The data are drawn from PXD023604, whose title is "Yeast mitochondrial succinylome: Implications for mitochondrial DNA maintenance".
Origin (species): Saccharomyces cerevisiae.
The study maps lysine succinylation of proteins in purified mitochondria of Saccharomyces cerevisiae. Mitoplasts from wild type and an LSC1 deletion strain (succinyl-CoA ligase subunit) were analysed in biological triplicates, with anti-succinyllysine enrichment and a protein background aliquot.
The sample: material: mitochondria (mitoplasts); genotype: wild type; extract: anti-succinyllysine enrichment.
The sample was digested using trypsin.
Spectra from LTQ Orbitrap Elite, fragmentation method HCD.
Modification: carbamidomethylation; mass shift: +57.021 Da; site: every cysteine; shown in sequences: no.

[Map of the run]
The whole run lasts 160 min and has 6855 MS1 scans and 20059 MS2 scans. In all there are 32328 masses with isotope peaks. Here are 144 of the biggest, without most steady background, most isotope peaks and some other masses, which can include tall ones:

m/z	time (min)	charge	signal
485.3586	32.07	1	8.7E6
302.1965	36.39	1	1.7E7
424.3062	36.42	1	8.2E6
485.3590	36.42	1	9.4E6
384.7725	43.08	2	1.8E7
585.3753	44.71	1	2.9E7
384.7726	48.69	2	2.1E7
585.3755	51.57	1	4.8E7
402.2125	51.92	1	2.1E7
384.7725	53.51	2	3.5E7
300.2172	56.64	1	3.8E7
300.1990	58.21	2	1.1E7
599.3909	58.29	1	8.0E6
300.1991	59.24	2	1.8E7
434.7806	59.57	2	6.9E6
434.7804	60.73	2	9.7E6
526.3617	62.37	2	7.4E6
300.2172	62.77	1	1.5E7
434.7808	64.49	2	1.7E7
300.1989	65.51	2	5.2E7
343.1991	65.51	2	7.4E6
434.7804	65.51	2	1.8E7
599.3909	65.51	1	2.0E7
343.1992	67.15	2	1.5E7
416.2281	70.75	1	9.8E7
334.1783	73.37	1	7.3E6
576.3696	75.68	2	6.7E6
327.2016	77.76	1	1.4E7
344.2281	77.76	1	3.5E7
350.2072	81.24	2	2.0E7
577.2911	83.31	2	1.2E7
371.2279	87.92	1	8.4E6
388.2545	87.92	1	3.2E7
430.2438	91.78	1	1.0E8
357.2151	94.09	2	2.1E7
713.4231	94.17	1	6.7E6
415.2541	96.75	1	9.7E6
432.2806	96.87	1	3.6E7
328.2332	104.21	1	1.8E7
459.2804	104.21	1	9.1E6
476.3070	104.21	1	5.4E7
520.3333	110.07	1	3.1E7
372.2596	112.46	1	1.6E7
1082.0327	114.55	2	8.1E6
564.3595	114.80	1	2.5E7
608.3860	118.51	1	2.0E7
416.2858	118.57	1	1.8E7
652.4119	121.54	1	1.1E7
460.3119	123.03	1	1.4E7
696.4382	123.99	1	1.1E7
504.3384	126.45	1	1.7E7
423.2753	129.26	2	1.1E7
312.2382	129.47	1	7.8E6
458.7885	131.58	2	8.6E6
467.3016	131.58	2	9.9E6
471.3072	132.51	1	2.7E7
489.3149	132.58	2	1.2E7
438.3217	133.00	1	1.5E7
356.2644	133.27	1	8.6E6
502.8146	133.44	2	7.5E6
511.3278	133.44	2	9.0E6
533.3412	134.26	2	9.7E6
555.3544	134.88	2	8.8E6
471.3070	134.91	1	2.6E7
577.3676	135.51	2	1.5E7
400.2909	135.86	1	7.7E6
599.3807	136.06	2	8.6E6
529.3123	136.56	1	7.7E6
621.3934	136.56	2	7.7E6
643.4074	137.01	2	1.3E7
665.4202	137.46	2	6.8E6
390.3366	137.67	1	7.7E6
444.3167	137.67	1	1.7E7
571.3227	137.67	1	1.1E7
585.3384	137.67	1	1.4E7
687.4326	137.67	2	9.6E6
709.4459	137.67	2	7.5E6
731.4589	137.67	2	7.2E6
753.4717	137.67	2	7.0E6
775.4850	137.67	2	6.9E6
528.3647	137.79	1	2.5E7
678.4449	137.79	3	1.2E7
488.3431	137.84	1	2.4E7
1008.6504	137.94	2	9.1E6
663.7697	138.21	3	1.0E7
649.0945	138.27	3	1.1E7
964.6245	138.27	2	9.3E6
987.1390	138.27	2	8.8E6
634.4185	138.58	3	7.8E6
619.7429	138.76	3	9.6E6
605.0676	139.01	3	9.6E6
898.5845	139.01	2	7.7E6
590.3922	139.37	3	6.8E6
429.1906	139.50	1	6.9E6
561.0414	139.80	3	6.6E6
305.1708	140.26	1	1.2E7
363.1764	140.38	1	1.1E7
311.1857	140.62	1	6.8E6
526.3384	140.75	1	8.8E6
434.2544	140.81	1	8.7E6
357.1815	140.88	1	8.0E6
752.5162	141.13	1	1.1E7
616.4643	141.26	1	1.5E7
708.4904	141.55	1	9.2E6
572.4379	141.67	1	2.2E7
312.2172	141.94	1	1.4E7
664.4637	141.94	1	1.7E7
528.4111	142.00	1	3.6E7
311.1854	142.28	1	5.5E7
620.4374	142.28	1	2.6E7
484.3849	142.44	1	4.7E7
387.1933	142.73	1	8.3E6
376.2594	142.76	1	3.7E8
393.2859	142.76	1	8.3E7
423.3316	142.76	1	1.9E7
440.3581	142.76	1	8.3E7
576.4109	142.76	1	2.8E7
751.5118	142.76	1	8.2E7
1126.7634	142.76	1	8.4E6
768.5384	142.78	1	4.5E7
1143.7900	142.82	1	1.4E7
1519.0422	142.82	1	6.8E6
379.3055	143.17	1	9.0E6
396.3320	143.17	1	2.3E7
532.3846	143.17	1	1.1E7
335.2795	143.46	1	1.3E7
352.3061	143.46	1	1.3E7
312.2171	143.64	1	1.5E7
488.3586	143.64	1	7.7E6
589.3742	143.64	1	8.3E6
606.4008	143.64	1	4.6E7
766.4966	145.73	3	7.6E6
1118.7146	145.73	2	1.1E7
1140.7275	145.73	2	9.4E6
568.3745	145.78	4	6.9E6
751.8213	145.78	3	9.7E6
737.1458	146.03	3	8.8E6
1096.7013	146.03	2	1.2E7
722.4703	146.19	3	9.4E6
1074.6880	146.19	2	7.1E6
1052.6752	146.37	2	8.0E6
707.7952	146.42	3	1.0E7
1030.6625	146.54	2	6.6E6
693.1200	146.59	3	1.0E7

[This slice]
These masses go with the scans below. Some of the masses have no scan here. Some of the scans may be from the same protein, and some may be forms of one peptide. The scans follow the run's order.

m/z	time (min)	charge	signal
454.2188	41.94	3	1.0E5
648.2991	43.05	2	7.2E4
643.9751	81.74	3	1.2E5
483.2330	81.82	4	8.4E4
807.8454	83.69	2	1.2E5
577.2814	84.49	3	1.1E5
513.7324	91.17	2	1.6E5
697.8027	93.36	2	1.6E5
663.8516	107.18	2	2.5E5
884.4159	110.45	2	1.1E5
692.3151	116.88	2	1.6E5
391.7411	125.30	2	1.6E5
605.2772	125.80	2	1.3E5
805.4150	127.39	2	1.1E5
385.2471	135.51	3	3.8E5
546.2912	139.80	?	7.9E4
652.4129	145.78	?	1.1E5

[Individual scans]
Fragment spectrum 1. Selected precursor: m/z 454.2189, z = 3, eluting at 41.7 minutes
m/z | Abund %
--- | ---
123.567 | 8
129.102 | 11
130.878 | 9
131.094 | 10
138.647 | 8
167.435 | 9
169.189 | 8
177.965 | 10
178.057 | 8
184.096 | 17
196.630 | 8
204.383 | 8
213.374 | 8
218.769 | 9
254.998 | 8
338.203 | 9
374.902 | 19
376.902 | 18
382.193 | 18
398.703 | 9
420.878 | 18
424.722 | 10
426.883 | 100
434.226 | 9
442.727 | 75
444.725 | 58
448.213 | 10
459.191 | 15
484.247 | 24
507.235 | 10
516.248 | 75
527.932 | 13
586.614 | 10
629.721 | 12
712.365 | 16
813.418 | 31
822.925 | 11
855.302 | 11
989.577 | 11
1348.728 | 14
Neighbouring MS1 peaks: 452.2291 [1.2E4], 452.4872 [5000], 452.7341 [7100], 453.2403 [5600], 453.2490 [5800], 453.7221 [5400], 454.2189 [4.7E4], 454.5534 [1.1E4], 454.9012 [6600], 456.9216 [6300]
Peak identities: y5 712.365; y6 +T 813.418; y7++ +A 442.727; y8++ +M[Oxidation] 516.248; y9+++ +L 382.193; y1-H2O 129.102; y6-NH3++ 398.703; y8-CH4SO++ 484.247; y8-H2O++ 507.235; b4-H2O 459.191; precursor-H2O+++ 448.213
ID: ESLM[Oxidation]ATEK[Succinyl]HAK
Certainty: 50%
Could also be: ESLM[Oxidation]ATEKHAK[Succinyl] (prob. 40%)
The site of the modification is ambiguous.
From: Cytochrome c oxidase subunit 13, mitochondrial (COX13, P32799)

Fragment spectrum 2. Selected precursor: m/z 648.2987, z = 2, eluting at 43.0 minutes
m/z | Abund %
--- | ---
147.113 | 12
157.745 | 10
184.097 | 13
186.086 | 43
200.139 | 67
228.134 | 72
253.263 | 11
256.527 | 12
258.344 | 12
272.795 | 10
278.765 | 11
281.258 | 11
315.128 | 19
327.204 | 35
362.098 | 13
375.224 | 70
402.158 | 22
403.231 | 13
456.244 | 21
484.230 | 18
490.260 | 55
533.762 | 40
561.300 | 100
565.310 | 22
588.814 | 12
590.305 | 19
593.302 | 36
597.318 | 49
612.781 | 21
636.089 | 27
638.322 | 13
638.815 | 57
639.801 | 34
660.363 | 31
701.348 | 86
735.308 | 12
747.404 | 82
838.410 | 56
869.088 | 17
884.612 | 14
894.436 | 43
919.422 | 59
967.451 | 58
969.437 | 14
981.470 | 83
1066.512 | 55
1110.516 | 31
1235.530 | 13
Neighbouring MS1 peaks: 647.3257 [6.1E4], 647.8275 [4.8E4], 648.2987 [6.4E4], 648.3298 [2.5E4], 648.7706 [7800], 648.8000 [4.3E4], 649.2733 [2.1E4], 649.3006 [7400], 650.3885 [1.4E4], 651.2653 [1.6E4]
Peak identities: y2 +K[Succinyl]R 403.231; y3 +S 490.260; y4 +A 561.300; y5 +V 660.363; y6 +S 747.404; y7 +M[Oxidation] 894.436; y8 +S 981.470; y9 +E 1110.516; y10++ +N 612.781; b2 +AN 186.086; b3 +E 315.128; b4 +S 402.158; b7 +M[Oxidation]SV 735.308
ID: ANESM[Oxidation]SVASK[Succinyl]R
Certainty: 99%
From: Mitochondrial phosphate carrier protein 2 (PIC2, P40035)

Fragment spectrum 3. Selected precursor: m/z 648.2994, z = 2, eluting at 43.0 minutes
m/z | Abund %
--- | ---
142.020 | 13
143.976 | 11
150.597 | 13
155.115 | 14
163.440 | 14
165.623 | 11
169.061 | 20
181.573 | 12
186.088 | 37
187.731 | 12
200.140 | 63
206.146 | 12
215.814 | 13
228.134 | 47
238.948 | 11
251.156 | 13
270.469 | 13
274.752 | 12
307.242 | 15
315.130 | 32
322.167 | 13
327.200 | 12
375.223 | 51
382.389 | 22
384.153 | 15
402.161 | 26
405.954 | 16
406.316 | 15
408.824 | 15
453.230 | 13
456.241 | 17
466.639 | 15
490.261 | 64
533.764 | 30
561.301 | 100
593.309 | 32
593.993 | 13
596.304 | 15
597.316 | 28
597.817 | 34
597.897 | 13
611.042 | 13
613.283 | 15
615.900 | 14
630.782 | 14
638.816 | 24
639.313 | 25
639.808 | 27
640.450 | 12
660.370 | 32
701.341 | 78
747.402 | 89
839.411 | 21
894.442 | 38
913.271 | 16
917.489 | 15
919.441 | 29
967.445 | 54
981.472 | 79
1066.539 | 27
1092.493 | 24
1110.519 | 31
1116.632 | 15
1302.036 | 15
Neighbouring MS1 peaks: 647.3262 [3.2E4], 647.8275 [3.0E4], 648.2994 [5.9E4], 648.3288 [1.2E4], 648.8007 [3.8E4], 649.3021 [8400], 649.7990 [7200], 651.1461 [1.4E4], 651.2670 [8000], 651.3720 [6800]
Same precursor as scan 2 and at about the same time. The peaks in common include that scan's b4, y3, y4, y5, y6, y7, y8 and y9.
Peak identities: y3 +SK[Succinyl]R 490.261; y4 +A 561.301; y5 +V 660.370; y6 +S 747.402; y7 +M[Oxidation] 894.442; y8 +S 981.472; y9 +E 1110.519; b2 +AN 186.088; b3 +E 315.130; b4 +S 402.161; y9-H2O 1092.493; b2-NH3 169.061; b4-H2O 384.153
ID: ANESM[Oxidation]SVASK[Succinyl]R
Certainty: 99%
From: Mitochondrial phosphate carrier protein 2 (PIC2, P40035)

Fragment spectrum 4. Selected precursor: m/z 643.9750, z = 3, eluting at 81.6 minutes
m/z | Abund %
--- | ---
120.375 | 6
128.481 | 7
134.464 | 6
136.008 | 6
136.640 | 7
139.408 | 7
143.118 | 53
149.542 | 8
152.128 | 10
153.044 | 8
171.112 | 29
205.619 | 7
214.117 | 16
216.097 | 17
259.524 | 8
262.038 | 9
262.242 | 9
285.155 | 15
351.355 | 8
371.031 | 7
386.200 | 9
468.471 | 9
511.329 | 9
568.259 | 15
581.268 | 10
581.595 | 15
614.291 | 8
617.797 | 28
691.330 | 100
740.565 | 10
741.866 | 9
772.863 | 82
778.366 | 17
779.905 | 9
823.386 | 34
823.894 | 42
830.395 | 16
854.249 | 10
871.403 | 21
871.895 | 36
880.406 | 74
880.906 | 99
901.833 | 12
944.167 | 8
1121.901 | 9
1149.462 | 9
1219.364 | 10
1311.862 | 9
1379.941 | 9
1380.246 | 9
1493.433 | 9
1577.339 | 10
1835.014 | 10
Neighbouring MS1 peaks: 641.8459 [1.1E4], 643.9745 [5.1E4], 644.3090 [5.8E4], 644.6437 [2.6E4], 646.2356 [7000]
Peak identities: y6 778.366; y8++ +EK[Succinyl] 568.259; y9++ +V 617.797; y10++ +F 691.330; y11++ +Y 772.863; y12++ +T 823.386; y13++ +N 880.406; b2 +AV 171.112; b3 +N 285.155; b4 +T 386.200; y13-H2O++ 871.403; y13-NH3++ 871.895; a2 143.118; internal-VN 214.117; internal-NT 216.097; y12++ isotope 823.894; y13++ isotope 880.906
ID: AVNTYFVEK[Succinyl]EHAEHR
Certainty: 90%
From: Cytochrome c oxidase subunit 13, mitochondrial (COX13, P32799)

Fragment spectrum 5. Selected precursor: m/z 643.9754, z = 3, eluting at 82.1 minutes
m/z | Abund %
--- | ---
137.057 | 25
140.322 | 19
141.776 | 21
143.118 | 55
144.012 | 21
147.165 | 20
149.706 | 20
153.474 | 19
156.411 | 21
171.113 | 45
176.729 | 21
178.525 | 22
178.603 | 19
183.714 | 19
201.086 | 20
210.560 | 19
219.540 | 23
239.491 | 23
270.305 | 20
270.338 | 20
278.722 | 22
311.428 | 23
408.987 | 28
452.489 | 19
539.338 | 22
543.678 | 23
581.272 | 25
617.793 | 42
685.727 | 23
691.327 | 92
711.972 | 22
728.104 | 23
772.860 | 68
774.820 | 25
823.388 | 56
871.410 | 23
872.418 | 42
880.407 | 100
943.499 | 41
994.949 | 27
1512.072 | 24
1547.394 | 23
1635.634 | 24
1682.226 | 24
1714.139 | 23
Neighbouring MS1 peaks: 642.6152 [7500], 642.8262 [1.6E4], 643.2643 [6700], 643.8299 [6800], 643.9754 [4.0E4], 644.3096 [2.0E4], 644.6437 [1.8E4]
Peak identities: y9++ 617.793; y10++ +F 691.327; y11++ +Y 772.860; y12++ +T 823.388; y13++ +N 880.407; b2 +AV 171.113; y13-H2O++ 871.410; a2 143.118
ID: AVNTYFVEK[Succinyl]EHAEHR
Certainty: 40%
From: Cytochrome c oxidase subunit 13, mitochondrial (COX13, P32799), if the peptide is right

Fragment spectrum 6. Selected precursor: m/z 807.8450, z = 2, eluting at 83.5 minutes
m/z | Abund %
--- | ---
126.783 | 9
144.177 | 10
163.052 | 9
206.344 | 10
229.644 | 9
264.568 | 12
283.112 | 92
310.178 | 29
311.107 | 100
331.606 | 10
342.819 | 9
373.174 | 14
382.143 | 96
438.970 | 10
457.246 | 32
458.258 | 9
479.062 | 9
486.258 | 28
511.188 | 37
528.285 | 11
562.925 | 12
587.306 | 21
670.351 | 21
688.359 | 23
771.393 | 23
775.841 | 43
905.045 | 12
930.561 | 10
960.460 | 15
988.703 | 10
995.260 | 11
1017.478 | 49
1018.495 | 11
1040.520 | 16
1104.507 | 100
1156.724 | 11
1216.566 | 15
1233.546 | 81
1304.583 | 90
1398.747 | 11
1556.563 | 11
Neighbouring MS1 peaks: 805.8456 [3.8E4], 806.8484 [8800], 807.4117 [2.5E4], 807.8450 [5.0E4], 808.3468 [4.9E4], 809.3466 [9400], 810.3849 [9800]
Peak identities: y2 +YK 310.178; y3 +F 457.246; y4 +A 528.285; y7 +GM[Oxidation]K[Succinyl] 960.460; y8 +G 1017.478; y9 +S 1104.507; y10 +E 1233.546; y11 +A 1304.583; b2 +M[Oxidation]Y 311.107; b3 +A 382.143; b4 +E 511.188; a2 283.112
ID: M[Oxidation]YAESGGM[Oxidation]K[Succinyl]AFYK
Certainty: 99%
From: Mitochondrial phosphate carrier protein 2 (PIC2, P40035)

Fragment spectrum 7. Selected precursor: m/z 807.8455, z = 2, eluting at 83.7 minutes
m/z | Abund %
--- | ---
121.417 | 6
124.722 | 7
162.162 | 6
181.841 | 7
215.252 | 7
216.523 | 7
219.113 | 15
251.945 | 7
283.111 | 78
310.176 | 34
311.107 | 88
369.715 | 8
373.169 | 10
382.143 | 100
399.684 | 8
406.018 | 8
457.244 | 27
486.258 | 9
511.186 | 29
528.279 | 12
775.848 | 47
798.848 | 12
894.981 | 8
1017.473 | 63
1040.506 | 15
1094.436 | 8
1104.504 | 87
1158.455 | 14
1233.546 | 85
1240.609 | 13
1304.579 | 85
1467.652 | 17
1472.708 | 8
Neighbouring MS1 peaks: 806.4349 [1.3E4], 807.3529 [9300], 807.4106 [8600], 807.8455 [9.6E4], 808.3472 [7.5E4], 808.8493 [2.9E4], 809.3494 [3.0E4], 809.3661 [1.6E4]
The same precursor as scan 6 and at about the same time. Shared peaks include that scan's b4, y2, y3, y4, y8, y9, y10 and y11.
Peak identities: y2 +YK 310.176; y3 +F 457.244; y4 +A 528.279; y8 1017.473; y9 +S 1104.504; y10 +E 1233.546; y11 +A 1304.579; y12 +Y 1467.652; b2 +M[Oxidation]Y 311.107; b3 +A 382.143; b4 +E 511.186; b10 1158.455; y9-CH4SO 1040.506; a2 283.111; precursor-CH4SO++ 775.848; precursor-H2O++ 798.848; internal-AF 219.113
ID: M[Oxidation]YAESGGM[Oxidation]K[Succinyl]AFYK
Certainty: 99%
From: Mitochondrial phosphate carrier protein 2 (PIC2, P40035)

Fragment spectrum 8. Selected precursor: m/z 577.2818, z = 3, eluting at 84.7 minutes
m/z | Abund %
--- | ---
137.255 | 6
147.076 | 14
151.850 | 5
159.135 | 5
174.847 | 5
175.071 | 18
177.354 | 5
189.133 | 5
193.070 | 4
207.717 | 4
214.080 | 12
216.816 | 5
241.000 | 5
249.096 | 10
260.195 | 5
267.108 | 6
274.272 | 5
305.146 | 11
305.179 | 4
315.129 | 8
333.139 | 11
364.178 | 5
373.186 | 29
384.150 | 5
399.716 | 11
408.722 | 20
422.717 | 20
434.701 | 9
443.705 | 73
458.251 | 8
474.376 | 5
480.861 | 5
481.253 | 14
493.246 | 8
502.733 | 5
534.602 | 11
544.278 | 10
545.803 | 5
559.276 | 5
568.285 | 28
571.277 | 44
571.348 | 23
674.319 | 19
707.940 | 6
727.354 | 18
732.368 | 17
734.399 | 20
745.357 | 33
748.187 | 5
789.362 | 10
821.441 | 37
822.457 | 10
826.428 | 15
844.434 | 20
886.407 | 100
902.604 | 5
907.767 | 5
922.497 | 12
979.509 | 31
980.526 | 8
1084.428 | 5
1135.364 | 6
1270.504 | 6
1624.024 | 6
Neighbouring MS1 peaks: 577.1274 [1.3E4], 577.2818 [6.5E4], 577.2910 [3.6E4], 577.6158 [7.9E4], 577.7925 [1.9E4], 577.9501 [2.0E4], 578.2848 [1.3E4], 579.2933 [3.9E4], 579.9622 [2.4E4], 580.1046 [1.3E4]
Peak identities: y3 +WPR 458.251; y5 +SE 674.319; y6 +D 789.362; y7 +P 886.407; y7++ 443.705; y8++ +V 493.246; y11++ +LK[Succinyl]H 732.368; b2 +EH 267.108; b5 +LK[Succinyl]H 745.357; b5++ 373.186; b6 +V 844.434; b6++ 422.717; y7-H2O++ 434.701; b2-H2O 249.096; b5-H2O 727.354; b5-H2O++ 364.178; b6-H2O 826.428; precursor-H2O+++ 571.277
ID: EHLK[Succinyl]HVPDSEWPR
Certainty: 99%
From: Cytochrome c oxidase subunit 13, mitochondrial (COX13, P32799)
Probably co-isolated: SSGTSYPDVLK (2+, m/z 577.29): b2 175.071; y2 260.195; b4 333.139; y5 571.348; y7 821.441; y9 979.509

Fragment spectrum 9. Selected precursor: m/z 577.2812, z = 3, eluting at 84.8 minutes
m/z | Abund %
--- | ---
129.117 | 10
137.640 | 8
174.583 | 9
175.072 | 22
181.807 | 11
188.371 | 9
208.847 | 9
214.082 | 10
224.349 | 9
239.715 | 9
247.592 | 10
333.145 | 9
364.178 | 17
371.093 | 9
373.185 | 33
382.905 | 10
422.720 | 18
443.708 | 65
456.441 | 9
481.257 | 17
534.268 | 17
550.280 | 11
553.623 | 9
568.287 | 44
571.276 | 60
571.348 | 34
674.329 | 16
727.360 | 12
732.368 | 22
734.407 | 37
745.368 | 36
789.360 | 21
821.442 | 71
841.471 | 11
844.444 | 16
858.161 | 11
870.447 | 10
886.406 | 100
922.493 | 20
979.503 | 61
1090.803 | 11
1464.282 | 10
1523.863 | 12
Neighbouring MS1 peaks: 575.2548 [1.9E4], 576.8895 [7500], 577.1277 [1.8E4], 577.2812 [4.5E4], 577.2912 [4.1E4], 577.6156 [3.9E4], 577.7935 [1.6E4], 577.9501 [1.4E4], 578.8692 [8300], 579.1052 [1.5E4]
The same precursor as scan 8 and at about the same time. Recurring here: that scan's b5++, b6, b6++, y5, y6, y7, y7++ and y11++.
Peak identities: y5 674.329; y6 +D 789.360; y7 +P 886.406; y7++ 443.708; y11++ 732.368; y12+++ +H 534.268; b5 745.368; b5++ 373.185; b6 +V 844.444; b6++ 422.720; b5-H2O 727.360; b5-H2O++ 364.178; precursor-H2O+++ 571.276
ID: EHLK[Succinyl]HVPDSEWPR
Certainty: 90%
From: Cytochrome c oxidase subunit 13, mitochondrial (COX13, P32799)
Probably co-isolated: SSGTSYPDVLK (2+, m/z 577.29): b2 175.072; y5 571.348; y6 734.407; y7 821.442; y8 922.493

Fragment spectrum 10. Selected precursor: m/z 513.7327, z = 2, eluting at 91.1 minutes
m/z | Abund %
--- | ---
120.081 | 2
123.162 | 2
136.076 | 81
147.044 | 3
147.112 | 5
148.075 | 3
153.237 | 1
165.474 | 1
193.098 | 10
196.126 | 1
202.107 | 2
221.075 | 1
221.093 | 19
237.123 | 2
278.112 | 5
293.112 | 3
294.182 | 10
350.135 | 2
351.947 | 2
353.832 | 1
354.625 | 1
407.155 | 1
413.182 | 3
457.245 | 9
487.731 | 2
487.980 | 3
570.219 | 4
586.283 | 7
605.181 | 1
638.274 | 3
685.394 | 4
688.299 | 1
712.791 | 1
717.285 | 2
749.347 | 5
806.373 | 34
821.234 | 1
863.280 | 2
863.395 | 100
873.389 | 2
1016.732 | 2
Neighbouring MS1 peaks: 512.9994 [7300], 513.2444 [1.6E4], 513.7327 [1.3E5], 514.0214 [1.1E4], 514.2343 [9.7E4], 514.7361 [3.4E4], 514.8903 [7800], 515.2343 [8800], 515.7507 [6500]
Peak identities: y1 +K 147.112; y2 +F 294.182; y3 +Y 457.245; y4 +E 586.283; y5 +Y 749.347; y6 +G 806.373; y7 +G 863.395; b2 +YG 221.093; b3 +G 278.112; b5 +YE 570.219; a2 193.098; internal-YE 293.112; internal-GYE 350.135; internal-GGYE 407.155; Imm-F 120.081; Imm-Y 136.076
ID: YGGYEYFK
Certainty: 99%
From: Mitochondrial phosphate carrier protein 2 (PIC2, P40035)

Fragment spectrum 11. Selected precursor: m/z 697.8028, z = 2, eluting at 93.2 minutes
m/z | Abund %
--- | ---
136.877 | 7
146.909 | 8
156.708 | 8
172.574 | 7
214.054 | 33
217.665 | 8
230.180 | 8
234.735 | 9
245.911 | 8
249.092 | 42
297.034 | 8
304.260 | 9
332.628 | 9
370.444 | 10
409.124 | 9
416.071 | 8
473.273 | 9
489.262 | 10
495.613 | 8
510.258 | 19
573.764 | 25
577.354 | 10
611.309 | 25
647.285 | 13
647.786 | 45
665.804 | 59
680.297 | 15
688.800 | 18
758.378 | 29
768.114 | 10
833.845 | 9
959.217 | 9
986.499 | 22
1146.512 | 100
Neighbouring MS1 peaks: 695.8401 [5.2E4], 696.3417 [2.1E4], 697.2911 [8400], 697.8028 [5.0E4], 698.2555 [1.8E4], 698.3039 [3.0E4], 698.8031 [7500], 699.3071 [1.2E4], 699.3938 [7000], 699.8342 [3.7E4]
Peak identities: y4 510.258; y5 +T 611.309; y6 +F 758.378; y7 +K[Succinyl] 986.499; y8 +C 1146.512; y8++ 573.764; y9++ +M[Oxidation] 647.285; b2 +TM[Oxidation] 249.092; b3 +C 409.124; precursor-CH4SO++ 665.804; precursor-H2O++ 688.800
ID: TM[Oxidation]CK[Succinyl]FTSFEK
Certainty: 90%
From: Mitochondrial phosphate carrier protein 2 (PIC2, P40035)

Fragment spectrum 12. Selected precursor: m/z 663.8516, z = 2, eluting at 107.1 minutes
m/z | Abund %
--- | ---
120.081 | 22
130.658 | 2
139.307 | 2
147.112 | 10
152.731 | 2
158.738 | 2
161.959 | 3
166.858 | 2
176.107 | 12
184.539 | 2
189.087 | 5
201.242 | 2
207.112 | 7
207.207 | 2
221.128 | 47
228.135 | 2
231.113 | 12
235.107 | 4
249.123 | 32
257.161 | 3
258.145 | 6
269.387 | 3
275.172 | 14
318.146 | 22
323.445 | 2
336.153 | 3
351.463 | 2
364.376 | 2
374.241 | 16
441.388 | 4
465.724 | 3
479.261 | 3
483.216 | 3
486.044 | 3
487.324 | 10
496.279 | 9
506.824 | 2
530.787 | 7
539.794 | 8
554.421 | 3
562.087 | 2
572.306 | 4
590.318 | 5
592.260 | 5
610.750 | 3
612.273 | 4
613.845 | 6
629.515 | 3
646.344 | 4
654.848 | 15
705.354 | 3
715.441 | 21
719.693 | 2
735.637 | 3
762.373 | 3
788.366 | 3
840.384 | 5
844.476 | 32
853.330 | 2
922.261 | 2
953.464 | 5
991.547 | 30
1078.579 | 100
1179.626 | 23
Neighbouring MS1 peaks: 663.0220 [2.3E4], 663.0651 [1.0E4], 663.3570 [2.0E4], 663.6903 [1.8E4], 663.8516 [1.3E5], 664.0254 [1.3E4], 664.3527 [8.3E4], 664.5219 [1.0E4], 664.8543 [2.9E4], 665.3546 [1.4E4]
Peak identities: y1 +K 147.112; y2 +Q 275.172; y3 +V 374.241; y4 +I 487.324; y5 +K[Succinyl] 715.441; y6 +E 844.476; y7 +F 991.547; y7++ 496.279; y8 +S 1078.579; y8++ 539.794; y9 +T 1179.626; y9++ 590.318; b2 +FT 249.123; b3 +S 336.153; b5 +FE 612.273; b6 +K[Succinyl] 840.384; b7 +I 953.464; y2-H2O 257.161; y2-NH3 258.145; y8-H2O++ 530.787; b2-H2O 231.113; b3-H2O 318.146; a2 221.128; precursor-H2O++ 654.848; internal-TS 189.087; internal-SF-CO 207.112; internal-VQ 228.135; internal-SF 235.107; internal-SFEK[Succinyl] 592.260; Imm-F 120.081
ID: FTSFEK[Succinyl]IVQK
Certainty: 99%
From: Mitochondrial phosphate carrier protein 2 (PIC2, P40035)

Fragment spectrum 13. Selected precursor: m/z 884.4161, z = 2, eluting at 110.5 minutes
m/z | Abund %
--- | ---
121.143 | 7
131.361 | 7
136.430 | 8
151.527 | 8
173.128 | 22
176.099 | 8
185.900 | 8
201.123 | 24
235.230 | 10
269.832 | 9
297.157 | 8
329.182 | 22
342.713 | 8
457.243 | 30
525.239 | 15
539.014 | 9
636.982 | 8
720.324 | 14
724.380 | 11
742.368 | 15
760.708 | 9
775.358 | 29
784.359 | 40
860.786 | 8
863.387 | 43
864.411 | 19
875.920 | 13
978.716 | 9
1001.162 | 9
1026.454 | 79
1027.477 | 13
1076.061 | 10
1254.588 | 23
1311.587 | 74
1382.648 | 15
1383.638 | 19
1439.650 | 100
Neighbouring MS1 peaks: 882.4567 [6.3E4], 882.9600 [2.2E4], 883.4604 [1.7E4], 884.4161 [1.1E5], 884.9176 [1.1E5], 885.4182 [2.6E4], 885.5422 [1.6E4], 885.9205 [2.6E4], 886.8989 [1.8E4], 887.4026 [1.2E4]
Peak identities: y7 863.387; y8 +Y 1026.454; y9 +K[Succinyl] 1254.588; y11 +AG 1382.648; y12 +G 1439.650; y12++ 720.324; y13++ +Q 784.359; b2 +SL 201.123; b3 +Q 329.182; b5 +GA 457.243; b7 +GK[Succinyl] 742.368; b12 1311.587; y13-H2O++ 775.358; a2 173.128
ID: SLQGAGK[Succinyl]YGGYEYFK
Certainty: 90%
From: Mitochondrial phosphate carrier protein 2 (PIC2, P40035)

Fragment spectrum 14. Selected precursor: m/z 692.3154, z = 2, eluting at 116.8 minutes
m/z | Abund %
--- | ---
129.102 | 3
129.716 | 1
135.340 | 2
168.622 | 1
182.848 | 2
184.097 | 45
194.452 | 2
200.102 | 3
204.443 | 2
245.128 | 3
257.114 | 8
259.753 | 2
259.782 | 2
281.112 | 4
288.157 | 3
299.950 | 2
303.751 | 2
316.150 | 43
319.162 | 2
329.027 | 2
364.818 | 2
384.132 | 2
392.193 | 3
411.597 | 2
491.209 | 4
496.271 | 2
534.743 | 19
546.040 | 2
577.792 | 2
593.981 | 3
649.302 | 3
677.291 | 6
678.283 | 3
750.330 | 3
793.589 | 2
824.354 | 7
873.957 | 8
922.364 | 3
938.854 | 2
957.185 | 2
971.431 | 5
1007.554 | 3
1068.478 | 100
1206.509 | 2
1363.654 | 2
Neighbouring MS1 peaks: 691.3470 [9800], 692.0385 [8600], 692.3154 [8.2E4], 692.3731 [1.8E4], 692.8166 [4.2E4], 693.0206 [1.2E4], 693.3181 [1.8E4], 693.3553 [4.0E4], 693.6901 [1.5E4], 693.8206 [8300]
Peak identities: y3 +GDK 319.162; y5 +GD 491.209; y6 +W 677.291; y7 +F 824.354; y8 +F 971.431; y9 +P 1068.478; y9++ 534.743; b2 +SK[Succinyl] 316.150; y1-H2O 129.102; a2 288.157; internal-PF 245.128; internal-PFFWGD 750.330
ID: SK[Succinyl]PFFWGDGDK
Certainty: 99%
From: Cytochrome c oxidase subunit 13, mitochondrial (COX13, P32799)

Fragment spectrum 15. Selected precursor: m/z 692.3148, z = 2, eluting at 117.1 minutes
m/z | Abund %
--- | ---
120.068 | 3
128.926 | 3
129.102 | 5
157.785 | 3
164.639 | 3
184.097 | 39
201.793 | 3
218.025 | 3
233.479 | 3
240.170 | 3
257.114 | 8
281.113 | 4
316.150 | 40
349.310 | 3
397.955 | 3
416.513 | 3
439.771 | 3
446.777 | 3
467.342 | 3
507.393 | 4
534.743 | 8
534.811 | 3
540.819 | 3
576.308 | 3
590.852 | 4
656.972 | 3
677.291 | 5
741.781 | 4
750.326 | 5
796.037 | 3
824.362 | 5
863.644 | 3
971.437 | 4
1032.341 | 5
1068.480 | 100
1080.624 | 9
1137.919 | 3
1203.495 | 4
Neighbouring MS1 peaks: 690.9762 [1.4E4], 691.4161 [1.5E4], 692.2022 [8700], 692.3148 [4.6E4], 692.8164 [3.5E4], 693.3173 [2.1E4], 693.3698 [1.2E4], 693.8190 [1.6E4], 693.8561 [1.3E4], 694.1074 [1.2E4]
Same precursor as scan 14 and at about the same time. Recurring here: scan 14's b2, y6, y7, y8, y9 and y9++.
Peak identities: y6 677.291; y7 +F 824.362; y8 +F 971.437; y9 +P 1068.480; y9++ 534.743; b2 +SK[Succinyl] 316.150; y1-H2O 129.102; internal-PFFWGD 750.326
ID: SK[Succinyl]PFFWGDGDK
Certainty: 90%
From: Cytochrome c oxidase subunit 13, mitochondrial (COX13, P32799)

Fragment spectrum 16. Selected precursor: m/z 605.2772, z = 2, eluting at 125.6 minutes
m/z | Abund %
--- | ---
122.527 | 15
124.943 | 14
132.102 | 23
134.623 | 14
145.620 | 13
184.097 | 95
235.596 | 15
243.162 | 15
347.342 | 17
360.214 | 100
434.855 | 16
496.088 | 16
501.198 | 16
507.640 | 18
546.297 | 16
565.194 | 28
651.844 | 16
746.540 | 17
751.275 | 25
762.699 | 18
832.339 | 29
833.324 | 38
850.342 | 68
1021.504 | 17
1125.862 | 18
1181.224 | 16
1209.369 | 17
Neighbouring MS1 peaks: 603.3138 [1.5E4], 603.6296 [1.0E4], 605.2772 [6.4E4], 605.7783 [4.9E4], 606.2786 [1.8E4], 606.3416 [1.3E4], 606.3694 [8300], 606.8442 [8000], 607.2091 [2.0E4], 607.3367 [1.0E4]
Peak identities: y1 +I 132.102; y2 +K[Succinyl] 360.214; b5 565.194; b6 +W 751.275; b7 +V 850.342; b5-CH4SO 501.198; b7-H2O 832.339
ID: DTSNM[Oxidation]WVK[Succinyl]I
Certainty: 90%
From: Cytochrome c oxidase subunit 13, mitochondrial (COX13, P32799)

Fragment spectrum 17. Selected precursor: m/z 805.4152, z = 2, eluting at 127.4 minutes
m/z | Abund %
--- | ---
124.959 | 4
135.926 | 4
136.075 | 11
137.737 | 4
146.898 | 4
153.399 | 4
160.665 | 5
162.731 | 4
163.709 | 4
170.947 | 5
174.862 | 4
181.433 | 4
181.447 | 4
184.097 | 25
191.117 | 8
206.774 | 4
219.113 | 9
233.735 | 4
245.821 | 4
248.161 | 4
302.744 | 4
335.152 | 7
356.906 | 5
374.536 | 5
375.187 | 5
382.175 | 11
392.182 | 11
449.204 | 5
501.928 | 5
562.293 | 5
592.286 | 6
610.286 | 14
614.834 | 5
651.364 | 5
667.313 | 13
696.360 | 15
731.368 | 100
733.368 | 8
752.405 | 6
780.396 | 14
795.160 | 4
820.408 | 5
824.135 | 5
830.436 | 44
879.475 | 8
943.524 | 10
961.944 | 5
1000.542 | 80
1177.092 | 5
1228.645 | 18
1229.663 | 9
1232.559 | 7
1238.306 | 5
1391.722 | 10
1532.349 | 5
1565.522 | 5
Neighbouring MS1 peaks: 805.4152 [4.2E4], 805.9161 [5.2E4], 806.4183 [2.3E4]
Peak identities: y2 +CR 335.152; y5 +PLW 731.368; y6 +V 830.436; y7 +I 943.524; y8 +G 1000.542; y9 +K[Succinyl] 1228.645; y9++ 614.834; y10 +Y 1391.722; y10++ 696.360; b2 +AF 219.113; b3 +Y 382.175; b4 +K[Succinyl] 610.286; b5 +G 667.313; b6 +I 780.396; b7 +V 879.475; b4-H2O 592.286; a2 191.117; a6 752.405; internal-YK[Succinyl] 392.182; internal-YK[Succinyl]G 449.204; Imm-Y 136.075
ID: AFYK[Succinyl]GIVPLWCR
Certainty: 99%
From: Mitochondrial phosphate carrier protein 2 (PIC2, P40035)

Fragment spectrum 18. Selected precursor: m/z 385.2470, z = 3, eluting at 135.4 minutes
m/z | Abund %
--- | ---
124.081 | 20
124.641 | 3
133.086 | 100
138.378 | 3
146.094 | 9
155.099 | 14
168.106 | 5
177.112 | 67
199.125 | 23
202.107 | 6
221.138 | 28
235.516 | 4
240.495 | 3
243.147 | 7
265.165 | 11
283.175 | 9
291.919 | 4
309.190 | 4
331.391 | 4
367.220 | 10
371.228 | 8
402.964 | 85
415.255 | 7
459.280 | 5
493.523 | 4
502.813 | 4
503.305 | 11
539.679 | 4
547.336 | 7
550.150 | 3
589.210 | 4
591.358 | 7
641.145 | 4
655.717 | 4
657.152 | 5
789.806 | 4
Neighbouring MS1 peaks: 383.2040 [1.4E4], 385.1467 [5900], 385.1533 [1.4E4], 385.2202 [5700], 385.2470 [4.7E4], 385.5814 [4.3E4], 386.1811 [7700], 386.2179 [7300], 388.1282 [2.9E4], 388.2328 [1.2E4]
Peak identities: no assignments
ID: not identified

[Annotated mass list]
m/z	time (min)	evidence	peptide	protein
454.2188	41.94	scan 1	ESLM[Oxidation]ATEK[Succinyl]HAK (site uncertain)	COX13
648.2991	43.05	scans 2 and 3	ANESM[Oxidation]SVASK[Succinyl]R	PIC2
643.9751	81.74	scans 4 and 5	AVNTYFVEK[Succinyl]EHAEHR	COX13
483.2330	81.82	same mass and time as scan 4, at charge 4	AVNTYFVEK[Succinyl]EHAEHR	COX13
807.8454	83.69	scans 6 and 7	M[Oxidation]YAESGGM[Oxidation]K[Succinyl]AFYK	PIC2
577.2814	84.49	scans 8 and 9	EHLK[Succinyl]HVPDSEWPR	COX13
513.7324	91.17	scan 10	YGGYEYFK	PIC2
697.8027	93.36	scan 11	TM[Oxidation]CK[Succinyl]FTSFEK	PIC2
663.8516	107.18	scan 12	FTSFEK[Succinyl]IVQK	PIC2
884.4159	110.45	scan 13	SLQGAGK[Succinyl]YGGYEYFK	PIC2
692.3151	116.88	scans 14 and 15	SK[Succinyl]PFFWGDGDK	COX13
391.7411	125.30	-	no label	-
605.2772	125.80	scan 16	DTSNM[Oxidation]WVK[Succinyl]I	COX13
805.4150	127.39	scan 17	AFYK[Succinyl]GIVPLWCR	PIC2
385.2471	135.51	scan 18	no label	-
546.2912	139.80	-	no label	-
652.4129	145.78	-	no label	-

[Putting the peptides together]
- Scans 1, 4, 8, 9, 14, 15 and 16: 5 peptides of Cytochrome c oxidase subunit 13, mitochondrial (COX13, P32799). These scans cover residues 35-54, 67-94 and 103-113 of its 129 residues. Scan 5 may belong here too.
- Scans 2, 3, 6, 7, 10, 11, 12, 13 and 17: 7 peptides of Mitochondrial phosphate carrier protein 2 (PIC2, P40035). These scans cover residues 84-98, 155-175, 180-193 and 245-255 of its 300 residues.